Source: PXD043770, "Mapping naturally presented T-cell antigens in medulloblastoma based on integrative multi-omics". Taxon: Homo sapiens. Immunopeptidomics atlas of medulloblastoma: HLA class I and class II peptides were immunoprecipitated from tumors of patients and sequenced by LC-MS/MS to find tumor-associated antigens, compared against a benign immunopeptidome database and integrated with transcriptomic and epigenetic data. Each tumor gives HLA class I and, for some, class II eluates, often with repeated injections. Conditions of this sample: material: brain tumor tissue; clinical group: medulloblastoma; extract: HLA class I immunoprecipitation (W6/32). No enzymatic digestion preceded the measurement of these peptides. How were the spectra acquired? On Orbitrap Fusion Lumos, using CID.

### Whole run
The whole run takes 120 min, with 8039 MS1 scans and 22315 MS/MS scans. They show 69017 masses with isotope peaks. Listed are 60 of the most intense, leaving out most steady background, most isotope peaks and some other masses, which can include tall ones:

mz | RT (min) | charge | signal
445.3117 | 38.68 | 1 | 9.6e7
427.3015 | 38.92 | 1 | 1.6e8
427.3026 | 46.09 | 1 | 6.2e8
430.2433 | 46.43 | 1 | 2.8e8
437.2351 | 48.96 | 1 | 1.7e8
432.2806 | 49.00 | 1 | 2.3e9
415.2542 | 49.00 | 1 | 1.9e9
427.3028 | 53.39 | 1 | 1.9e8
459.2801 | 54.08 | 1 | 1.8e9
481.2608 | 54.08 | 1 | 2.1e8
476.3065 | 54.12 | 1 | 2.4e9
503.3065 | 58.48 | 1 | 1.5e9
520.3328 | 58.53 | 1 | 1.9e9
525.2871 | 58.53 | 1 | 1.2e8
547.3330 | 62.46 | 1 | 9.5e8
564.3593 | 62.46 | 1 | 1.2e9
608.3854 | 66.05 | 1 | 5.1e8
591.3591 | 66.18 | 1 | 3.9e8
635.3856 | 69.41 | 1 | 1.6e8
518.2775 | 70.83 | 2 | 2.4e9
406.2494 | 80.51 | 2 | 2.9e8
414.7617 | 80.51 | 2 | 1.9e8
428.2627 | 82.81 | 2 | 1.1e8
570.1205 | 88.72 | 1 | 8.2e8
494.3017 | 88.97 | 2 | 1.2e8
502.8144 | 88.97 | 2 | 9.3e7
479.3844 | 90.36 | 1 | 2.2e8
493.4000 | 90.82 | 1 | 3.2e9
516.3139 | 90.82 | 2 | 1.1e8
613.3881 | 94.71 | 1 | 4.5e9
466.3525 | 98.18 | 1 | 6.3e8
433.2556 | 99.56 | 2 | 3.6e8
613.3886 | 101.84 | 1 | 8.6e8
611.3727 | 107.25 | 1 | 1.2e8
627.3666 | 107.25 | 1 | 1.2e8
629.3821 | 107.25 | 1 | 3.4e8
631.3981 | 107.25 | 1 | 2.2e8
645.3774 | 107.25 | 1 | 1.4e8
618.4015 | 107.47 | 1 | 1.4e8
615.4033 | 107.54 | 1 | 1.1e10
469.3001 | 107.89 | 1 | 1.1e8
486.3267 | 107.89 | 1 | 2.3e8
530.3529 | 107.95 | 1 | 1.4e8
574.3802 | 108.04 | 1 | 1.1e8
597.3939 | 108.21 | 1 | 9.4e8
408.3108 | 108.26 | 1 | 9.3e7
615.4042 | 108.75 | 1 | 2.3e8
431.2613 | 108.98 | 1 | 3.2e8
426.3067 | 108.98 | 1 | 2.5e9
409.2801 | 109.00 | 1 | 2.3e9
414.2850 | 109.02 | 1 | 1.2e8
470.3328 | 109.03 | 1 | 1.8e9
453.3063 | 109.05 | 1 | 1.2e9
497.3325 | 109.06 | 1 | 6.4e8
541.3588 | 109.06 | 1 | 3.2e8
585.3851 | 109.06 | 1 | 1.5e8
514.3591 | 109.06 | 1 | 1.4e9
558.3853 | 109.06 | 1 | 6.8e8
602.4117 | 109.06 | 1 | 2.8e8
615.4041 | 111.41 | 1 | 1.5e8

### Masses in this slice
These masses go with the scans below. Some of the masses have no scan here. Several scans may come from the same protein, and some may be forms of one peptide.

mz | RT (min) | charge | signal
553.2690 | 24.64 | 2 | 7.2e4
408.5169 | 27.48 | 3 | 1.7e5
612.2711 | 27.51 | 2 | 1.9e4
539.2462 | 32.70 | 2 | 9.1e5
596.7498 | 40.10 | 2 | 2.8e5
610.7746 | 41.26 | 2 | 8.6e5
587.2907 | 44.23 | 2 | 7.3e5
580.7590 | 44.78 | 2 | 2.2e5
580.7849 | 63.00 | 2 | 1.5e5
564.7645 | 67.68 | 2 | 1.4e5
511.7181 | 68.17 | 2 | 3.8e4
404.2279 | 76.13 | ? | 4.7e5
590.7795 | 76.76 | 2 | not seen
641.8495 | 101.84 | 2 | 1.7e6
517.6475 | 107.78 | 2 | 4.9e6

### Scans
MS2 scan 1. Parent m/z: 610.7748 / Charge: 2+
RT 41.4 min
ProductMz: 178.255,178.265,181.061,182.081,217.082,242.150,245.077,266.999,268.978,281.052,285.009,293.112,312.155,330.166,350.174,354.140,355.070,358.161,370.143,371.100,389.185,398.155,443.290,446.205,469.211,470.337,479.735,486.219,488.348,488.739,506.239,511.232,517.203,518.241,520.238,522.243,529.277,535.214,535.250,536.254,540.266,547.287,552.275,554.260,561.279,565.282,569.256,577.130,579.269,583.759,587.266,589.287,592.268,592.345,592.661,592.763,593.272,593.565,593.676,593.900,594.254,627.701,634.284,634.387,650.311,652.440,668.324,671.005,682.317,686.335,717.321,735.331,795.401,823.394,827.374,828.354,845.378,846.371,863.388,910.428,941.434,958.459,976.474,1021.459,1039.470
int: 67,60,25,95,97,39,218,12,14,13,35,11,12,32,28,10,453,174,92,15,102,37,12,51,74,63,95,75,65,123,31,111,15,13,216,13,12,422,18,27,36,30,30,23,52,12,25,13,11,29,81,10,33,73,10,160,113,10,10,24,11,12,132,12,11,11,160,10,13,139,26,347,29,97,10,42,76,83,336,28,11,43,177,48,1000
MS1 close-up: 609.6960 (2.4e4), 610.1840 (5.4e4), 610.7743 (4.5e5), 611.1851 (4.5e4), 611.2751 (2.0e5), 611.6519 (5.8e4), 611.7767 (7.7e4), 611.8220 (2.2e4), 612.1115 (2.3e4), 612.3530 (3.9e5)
Best hit: DEIQTVHSEY (confidence 0.99)
Source protein: Histone deacetylase 5 (HDAC5, Q9UQL6)
Interpreted peaks:
182.081 → y1
398.155 → y3
535.214 → y4
634.284 → y5
735.331 → y6
863.388 → y7
976.474 → y8
488.739 → y8^2
245.077 → b2
358.161 → b3
486.219 → b4
587.266 → b5
686.335 → b6
823.394 → b7
910.428 → b8
1039.470 → b9
520.238 → b9^2
293.112 → y2-H2O
517.203 → y4-H2O
717.321 → y6-H2O
845.378 → y7-H2O
958.459 → y8-H2O
479.735 → y8-H2O^2
569.256 → b5-H2O
668.324 → b6-H2O
1021.459 → b9-H2O
511.232 → b9-H2O^2
217.082 → a2
330.166 → a3
795.401 → a7
242.150 → internal IQ
354.140 → internal HSE

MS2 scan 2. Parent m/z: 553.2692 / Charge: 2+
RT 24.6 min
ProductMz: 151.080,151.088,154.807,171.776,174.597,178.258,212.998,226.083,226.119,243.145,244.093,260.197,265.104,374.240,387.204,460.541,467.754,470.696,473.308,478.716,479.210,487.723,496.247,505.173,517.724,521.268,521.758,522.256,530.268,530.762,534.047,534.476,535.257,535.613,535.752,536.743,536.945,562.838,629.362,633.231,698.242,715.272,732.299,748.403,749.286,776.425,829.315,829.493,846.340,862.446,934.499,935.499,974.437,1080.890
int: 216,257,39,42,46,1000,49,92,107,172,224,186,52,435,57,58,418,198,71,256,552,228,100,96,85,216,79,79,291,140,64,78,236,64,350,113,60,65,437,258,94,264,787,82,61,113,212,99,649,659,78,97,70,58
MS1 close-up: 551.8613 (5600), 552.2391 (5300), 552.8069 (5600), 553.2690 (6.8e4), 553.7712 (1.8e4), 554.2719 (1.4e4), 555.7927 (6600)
Best hit: NENM(+15.99)QVNKI (confidence 0.99)
Source protein: DNA topoisomerase 2-alpha (TOP2A, P11388)
Interpreted peaks:
260.197 → y2
374.240 → y3
473.308 → y4
748.403 → y6
862.446 → y7
496.247 → y8^2
244.093 → b2
505.173 → b4
633.231 → b5
732.299 → b6
846.340 → b7
974.437 → b8
487.723 → b8^2
226.083 → b2-H2O
715.272 → b6-NH3
829.315 → b7-NH3
478.716 → b8-H2O^2
479.210 → b8-NH3^2
521.268 → parent-CH4SO^2
243.145 → internal NK

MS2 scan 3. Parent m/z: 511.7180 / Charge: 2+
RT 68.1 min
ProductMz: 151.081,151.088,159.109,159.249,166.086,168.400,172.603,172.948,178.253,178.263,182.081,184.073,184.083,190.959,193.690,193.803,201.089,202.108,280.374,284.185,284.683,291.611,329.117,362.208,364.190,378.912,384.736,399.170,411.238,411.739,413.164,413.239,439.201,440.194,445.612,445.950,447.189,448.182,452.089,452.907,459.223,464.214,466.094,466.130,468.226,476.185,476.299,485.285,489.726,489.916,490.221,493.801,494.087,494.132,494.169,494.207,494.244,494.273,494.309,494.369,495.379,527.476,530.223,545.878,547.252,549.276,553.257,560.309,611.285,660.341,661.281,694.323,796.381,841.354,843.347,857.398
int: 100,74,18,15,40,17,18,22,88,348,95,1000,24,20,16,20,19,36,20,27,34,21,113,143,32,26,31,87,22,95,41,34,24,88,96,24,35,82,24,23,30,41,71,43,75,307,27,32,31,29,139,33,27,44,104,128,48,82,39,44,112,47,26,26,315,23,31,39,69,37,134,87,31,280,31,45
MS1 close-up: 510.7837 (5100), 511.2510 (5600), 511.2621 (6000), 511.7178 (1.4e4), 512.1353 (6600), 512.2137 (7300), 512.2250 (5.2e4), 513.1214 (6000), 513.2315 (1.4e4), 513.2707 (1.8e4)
Best hit: FEGNVFM(+15.99)Y (confidence 0.99)
Source protein: Cell cycle control protein 50A (TMEM30A, Q9NV96)
Interpreted peaks:
182.081 → y1
329.117 → y2
476.185 → y3
448.182 → b4
547.252 → b5
694.323 → b6
841.354 → b7
530.223 → b5-NH3

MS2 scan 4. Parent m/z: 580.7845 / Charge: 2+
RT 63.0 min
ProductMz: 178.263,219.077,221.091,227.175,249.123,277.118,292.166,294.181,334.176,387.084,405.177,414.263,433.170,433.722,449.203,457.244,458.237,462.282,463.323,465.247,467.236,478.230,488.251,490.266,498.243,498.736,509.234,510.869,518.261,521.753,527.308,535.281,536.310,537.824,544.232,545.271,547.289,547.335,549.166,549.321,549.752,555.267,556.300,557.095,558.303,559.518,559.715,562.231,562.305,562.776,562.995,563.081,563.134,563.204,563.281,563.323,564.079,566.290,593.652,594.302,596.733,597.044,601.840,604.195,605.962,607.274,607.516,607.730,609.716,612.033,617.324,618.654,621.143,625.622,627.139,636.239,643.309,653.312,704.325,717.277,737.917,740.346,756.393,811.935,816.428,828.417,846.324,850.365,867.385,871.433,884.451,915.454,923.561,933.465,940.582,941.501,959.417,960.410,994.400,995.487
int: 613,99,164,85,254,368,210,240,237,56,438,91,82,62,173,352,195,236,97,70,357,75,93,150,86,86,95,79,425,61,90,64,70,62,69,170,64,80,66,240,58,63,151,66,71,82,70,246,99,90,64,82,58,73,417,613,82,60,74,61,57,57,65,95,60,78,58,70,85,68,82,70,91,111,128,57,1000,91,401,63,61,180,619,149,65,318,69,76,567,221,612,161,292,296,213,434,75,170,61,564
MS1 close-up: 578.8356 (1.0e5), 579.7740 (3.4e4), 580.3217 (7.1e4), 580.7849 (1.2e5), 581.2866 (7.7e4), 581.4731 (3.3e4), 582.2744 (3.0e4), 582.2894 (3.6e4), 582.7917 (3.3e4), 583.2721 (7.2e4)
Best hit: FEQLGEYKF (confidence 0.99)
Source protein: Albumin (ALB, P02768)
Interpreted peaks:
294.181 → y2
457.244 → y3
643.309 → y5
756.393 → y6
884.451 → y7
277.118 → b2
405.177 → b3
518.261 → b4
704.325 → b6
867.385 → b7
995.487 → b8
498.243 → b8^2
433.722 → y7-H2O^2
498.736 → y8-NH3^2
850.365 → b7-NH3
249.123 → a2
490.266 → a4
478.230 → internal GEYK
Apparently also in the isolation window: EESPPLSANAF, charge 2, m/z 581.27; its peaks: y5 509.234, b6 653.312, b7 740.346, y8 816.428

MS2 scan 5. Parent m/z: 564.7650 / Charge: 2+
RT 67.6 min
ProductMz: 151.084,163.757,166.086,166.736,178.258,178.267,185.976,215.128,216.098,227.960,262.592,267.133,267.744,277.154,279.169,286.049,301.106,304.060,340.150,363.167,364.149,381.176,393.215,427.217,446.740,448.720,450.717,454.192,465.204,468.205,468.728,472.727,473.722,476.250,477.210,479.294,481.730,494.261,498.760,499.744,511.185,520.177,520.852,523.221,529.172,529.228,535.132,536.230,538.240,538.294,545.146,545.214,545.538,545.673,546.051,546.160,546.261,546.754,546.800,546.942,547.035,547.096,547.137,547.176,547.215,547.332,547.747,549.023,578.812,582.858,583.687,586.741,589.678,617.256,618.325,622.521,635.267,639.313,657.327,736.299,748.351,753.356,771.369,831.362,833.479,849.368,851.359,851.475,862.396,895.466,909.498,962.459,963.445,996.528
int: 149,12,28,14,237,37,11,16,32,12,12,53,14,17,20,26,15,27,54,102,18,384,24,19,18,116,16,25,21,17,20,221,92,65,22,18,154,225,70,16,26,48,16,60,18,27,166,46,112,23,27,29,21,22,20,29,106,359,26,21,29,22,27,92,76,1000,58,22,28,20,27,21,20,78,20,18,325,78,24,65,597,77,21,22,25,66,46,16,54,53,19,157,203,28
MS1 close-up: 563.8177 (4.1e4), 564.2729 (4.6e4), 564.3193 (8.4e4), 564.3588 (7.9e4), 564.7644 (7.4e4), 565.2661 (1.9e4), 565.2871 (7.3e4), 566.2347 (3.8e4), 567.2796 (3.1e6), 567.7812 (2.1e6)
Best hit: EEVNYINTF (confidence 0.99)
Source protein: G1/S-specific cyclin-E2 (CCNE2, O96020)
Interpreted peaks:
166.086 → y1
267.133 → y2
381.176 → y3
494.261 → y4
657.327 → y5
771.369 → y6
635.267 → b5
748.351 → b6
862.396 → b7
963.445 → b8
363.167 → y3-H2O
364.149 → y3-NH3
476.250 → y4-H2O
639.313 → y5-H2O
753.356 → y6-H2O
340.150 → b3-H2O
454.192 → b4-H2O
617.256 → b5-H2O

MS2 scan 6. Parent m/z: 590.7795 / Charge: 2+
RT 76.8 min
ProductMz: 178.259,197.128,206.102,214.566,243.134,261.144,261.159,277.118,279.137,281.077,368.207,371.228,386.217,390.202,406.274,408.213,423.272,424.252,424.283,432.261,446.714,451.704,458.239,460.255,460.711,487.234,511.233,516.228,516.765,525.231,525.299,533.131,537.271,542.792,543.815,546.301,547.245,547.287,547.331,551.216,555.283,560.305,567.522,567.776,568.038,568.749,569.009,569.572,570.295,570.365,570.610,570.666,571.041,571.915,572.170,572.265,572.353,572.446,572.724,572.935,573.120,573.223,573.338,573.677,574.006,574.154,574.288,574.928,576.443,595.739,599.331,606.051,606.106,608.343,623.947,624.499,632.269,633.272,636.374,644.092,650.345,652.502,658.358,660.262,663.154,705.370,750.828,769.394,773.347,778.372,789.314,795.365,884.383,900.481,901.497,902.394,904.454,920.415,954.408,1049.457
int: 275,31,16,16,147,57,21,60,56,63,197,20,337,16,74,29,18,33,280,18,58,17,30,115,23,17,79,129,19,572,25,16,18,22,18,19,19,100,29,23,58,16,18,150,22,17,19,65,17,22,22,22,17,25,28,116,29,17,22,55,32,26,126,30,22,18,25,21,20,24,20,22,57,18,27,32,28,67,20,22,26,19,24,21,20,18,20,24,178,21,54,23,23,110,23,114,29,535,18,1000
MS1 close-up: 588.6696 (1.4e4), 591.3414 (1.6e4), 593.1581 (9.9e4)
Best hit: FLENETWEL (confidence 0.50)
Source protein: Syndetin (VPS50, Q96JG6), if the peptide is right
Interpreted peaks:
261.144 → y2
261.159 → b2
390.202 → b3
920.415 → b7
1049.457 → b8
243.134 → y2-H2O
773.347 → y6-H2O

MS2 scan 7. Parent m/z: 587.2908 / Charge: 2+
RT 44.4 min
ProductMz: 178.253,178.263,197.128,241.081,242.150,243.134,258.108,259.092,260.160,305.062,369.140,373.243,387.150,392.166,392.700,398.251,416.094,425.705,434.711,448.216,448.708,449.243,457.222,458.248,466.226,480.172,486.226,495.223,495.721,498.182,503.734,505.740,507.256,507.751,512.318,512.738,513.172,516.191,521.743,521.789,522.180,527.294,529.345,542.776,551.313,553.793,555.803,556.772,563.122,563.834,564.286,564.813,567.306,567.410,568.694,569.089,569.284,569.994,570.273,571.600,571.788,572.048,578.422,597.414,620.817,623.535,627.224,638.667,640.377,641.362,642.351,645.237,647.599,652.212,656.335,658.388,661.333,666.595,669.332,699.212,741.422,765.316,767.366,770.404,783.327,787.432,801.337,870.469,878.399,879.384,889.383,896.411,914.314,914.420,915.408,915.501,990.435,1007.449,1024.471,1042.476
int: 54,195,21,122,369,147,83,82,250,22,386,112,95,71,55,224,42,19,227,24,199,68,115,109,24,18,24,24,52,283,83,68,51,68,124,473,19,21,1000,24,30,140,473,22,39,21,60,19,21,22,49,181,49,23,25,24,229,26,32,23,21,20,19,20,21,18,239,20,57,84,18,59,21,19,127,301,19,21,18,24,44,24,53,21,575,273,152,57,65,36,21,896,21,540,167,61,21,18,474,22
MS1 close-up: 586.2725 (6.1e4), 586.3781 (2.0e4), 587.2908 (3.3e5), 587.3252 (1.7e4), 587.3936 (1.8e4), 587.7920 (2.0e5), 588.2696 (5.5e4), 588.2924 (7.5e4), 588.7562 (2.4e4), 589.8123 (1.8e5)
Best hit: EEQEERIQL (confidence 0.99)
Source protein: Gamma-adducin (ADD3, Q9UEY8)
Interpreted peaks:
260.160 → y2
373.243 → y3
529.345 → y4
658.388 → y5
787.432 → y6
458.248 → y7^2
259.092 → b2
387.150 → b3
516.191 → b4
645.237 → b5
801.337 → b6
914.420 → b7
1042.476 → b8
521.743 → b8^2
242.150 → y2-H2O
243.134 → y2-NH3
512.318 → y4-NH3
640.377 → y5-H2O
641.362 → y5-NH3
770.404 → y6-NH3
449.243 → y7-H2O^2
241.081 → b2-H2O
369.140 → b3-H2O
498.182 → b4-H2O
627.224 → b5-H2O
783.327 → b6-H2O
392.166 → b6-H2O^2
896.411 → b7-H2O
448.708 → b7-H2O^2
1024.471 → b8-H2O
512.738 → b8-H2O^2
258.108 → internal EQ
398.251 → internal RIQ
527.294 → internal ERIQ

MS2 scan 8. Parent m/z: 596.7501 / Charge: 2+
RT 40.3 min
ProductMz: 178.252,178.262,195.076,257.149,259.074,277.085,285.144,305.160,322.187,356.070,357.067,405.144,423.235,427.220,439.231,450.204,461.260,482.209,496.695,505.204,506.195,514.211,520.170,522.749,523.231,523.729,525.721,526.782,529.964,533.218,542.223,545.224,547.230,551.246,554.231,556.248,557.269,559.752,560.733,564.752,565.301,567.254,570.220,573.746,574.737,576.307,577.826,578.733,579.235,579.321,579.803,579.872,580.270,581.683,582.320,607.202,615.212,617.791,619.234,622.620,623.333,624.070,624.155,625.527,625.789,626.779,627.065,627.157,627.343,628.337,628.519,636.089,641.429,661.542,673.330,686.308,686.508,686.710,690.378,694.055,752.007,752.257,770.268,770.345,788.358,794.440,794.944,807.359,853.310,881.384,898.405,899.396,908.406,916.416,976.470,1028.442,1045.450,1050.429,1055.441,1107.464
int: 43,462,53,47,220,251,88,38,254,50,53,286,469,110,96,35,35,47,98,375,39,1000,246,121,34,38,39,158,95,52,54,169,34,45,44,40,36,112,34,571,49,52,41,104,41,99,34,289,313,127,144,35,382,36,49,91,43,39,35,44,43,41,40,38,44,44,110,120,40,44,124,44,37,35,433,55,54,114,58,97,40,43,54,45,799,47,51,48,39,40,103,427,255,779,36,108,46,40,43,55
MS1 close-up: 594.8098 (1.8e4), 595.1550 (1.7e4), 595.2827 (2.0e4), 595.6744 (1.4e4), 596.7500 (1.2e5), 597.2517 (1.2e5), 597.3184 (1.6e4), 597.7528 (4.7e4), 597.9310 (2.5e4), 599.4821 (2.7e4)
Best hit: M(+15.99)EQDSYTRF (confidence 0.99)
Source protein: Regulator of G-protein signaling 18 (RGS18, Q9NS28)
Interpreted peaks:
322.187 → y2
423.235 → y3
673.330 → y5
788.358 → y6
916.416 → y7
1045.450 → y8
523.231 → y8^2
277.085 → b2
405.144 → b3
520.170 → b4
607.202 → b5
770.268 → b6
514.211 → b8^2
305.160 → y2-NH3
770.345 → y6-H2O
898.405 → y7-H2O
899.396 → y7-NH3
259.074 → b2-H2O
752.257 → b6-H2O
853.310 → b7-H2O
505.204 → b8-H2O^2
564.752 → parent-CH4SO^2
523.729 → y8^2+i

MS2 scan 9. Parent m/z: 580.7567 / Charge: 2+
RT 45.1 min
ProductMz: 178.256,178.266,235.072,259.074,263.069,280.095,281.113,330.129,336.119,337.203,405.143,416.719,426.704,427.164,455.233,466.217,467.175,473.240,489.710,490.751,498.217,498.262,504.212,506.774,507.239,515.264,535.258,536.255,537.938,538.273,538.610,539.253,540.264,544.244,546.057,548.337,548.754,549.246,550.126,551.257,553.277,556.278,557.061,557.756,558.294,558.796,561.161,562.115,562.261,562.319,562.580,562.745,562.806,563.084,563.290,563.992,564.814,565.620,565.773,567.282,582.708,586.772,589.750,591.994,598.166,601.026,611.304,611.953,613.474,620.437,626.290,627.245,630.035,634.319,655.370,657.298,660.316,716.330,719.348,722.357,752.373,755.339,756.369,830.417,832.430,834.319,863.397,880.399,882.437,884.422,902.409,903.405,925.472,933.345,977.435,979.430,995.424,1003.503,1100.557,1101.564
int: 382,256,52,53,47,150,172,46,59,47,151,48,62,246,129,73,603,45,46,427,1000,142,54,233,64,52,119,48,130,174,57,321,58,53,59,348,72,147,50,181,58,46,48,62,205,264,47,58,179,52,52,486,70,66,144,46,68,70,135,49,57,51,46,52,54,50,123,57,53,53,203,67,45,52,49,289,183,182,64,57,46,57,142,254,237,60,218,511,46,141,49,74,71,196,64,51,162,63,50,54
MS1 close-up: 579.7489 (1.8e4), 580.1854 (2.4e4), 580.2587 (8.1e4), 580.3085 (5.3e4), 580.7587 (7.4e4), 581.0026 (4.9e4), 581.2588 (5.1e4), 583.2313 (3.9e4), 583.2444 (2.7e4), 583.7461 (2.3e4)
Best hit: M(+15.99)EQVRGYDF (confidence 0.99)
Source protein: STE20/SPS1-related proline-alanine-rich protein kinase (STK39, Q9UEW8) (or a close relative)
Interpreted peaks:
281.113 → y2
657.298 → y5
756.369 → y6
884.422 → y7
507.239 → y8^2
405.143 → b3
504.212 → b4
660.316 → b5
880.399 → b7
995.424 → b8
498.217 → b8^2
259.074 → b2-H2O
548.754 → parent-CH4SO^2
336.119 → internal GYD

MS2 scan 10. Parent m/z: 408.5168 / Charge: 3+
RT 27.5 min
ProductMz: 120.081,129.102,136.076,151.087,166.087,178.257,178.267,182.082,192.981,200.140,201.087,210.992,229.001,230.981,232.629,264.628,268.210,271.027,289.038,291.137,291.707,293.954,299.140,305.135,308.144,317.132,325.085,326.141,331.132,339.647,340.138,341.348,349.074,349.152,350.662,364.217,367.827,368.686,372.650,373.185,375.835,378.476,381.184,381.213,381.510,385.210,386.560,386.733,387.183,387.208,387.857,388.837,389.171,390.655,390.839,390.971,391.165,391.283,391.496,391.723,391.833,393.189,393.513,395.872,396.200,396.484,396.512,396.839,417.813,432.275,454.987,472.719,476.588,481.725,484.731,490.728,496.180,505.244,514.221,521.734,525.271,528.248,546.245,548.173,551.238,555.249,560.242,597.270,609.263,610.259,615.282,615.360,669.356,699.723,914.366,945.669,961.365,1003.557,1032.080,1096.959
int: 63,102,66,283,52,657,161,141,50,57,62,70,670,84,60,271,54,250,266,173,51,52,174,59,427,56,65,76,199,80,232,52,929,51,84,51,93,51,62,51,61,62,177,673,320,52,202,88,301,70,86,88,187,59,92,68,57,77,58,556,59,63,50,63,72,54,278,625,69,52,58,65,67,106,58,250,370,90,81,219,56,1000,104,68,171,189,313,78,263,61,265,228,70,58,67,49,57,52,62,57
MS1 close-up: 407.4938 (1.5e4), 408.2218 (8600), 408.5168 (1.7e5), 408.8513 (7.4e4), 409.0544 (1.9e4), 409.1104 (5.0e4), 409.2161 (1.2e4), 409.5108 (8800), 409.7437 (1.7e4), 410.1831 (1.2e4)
Best hit: NEHDLSM(+15.99)AKY (confidence 0.99)
Source protein: DCC-interacting protein 13-beta (APPL2, Q8NEU8)
Interpreted peaks:
182.082 → y1
381.213 → y3
528.248 → y4
264.628 → y4^2
615.282 → y5
308.144 → y5^2
490.728 → y8^2
555.249 → y9^2
496.180 → b4
609.263 → b5
305.135 → b5^2
914.366 → b8
521.734 → b9^2
232.629 → y4-CH4SO^2
597.270 → y5-H2O
299.140 → y5-H2O^2
481.725 → y8-H2O^2
546.245 → y9-H2O^2
339.647 → b6-H2O^2
340.138 → b6-NH3^2
387.183 → parent-CH4SO^3
136.076 → Y immonium

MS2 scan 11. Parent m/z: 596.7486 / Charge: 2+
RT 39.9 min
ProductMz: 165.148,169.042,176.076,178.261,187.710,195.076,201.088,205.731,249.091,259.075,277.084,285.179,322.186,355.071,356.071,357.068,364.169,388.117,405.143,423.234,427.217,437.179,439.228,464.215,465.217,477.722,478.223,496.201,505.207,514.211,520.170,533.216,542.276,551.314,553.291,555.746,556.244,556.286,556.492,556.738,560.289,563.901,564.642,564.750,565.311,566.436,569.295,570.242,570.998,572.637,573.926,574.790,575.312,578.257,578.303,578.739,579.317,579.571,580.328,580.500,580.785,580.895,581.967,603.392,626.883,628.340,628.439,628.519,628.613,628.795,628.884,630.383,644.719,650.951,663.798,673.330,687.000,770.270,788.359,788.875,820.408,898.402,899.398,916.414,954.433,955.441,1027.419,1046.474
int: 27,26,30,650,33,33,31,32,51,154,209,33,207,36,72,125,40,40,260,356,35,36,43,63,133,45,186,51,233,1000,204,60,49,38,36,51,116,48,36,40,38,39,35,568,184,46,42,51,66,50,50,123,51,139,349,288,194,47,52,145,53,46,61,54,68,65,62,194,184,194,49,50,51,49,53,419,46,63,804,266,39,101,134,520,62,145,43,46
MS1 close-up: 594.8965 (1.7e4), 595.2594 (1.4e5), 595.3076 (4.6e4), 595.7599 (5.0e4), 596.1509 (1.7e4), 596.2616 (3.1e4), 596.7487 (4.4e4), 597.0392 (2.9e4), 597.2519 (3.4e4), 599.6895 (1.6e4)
Same precursor as scan 8 and at about the same time. Recurring here: that scan's b4, b6, b8^2, y2, y3, y5, y6 and y7.
Best hit: M(+15.99)EQDSYTRF (confidence 0.99)
Source protein: Regulator of G-protein signaling 18 (RGS18, Q9NS28)
Interpreted peaks:
322.186 → y2
423.234 → y3
673.330 → y5
788.359 → y6
916.414 → y7
277.084 → b2
405.143 → b3
520.170 → b4
770.270 → b6
1027.419 → b8
514.211 → b8^2
898.402 → y7-H2O
259.075 → b2-H2O
388.117 → b3-NH3
505.207 → b8-H2O^2
249.091 → a2
564.750 → parent-CH4SO^2

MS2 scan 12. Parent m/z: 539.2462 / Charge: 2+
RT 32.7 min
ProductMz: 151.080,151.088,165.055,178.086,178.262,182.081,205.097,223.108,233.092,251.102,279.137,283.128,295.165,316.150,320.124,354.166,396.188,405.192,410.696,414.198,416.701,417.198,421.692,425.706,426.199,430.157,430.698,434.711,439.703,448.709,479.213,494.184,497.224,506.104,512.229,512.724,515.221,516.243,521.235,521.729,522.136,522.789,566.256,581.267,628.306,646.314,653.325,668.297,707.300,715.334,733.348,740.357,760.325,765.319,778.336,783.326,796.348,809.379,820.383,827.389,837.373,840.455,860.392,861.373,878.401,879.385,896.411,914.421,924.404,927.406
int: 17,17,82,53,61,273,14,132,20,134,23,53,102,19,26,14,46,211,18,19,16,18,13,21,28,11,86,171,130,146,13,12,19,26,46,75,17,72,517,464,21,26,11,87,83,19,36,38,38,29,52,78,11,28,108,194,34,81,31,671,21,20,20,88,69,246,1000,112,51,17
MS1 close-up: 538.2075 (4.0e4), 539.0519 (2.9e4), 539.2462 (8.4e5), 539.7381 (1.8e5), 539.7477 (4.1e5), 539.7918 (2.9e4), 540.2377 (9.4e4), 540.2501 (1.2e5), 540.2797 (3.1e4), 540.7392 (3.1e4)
Best hit: YSSSRSDLY (confidence 0.99)
Source protein: RNA-binding motif protein, X chromosome (RBMX, P38159) (or a close relative)
Interpreted peaks:
182.081 → y1
295.165 → y2
497.224 → y4
653.325 → y5
740.357 → y6
827.389 → y7
414.198 → y7^2
914.421 → y8
251.102 → b2
581.267 → b5
668.297 → b6
783.326 → b7
896.411 → b8
448.709 → b8^2
479.213 → y4-H2O
809.379 → y7-H2O
405.192 → y7-H2O^2
233.092 → b2-H2O
320.124 → b3-H2O
765.319 → b7-H2O
878.401 → b8-H2O
879.385 → b8-NH3
439.703 → b8-H2O^2
223.108 → a2
316.150 → internal SDL

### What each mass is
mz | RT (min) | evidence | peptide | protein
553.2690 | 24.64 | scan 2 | NENM(+15.99)QVNKI | TOP2A
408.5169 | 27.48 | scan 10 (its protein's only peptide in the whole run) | NEHDLSM(+15.99)AKY | APPL2 (rests on one peptide)
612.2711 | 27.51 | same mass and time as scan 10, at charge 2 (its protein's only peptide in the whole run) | NEHDLSM(+15.99)AKY | APPL2 (rests on one peptide)
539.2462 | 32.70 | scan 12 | YSSSRSDLY | RBMX (or a close relative)
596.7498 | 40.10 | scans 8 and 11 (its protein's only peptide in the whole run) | M(+15.99)EQDSYTRF | RGS18 (rests on one peptide)
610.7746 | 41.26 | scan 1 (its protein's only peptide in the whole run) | DEIQTVHSEY | HDAC5 (rests on one peptide)
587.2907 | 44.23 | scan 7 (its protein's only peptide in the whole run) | EEQEERIQL | ADD3 (rests on one peptide)
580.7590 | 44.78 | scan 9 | M(+15.99)EQVRGYDF | STK39 (or a close relative)
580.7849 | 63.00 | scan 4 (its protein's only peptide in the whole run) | FEQLGEYKF | ALB (rests on one peptide)
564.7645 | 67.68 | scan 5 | EEVNYINTF | CCNE2
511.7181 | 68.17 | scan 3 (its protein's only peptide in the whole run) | FEGNVFM(+15.99)Y | TMEM30A (rests on one peptide)
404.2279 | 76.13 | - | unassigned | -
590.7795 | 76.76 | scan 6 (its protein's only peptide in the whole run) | FLENETWEL (only a guess) | VPS50, if the peptide is right (rests on one peptide)
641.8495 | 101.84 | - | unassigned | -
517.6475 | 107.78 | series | likely a PEG-type polymer or detergent, one of a series with steps of C2H4O | -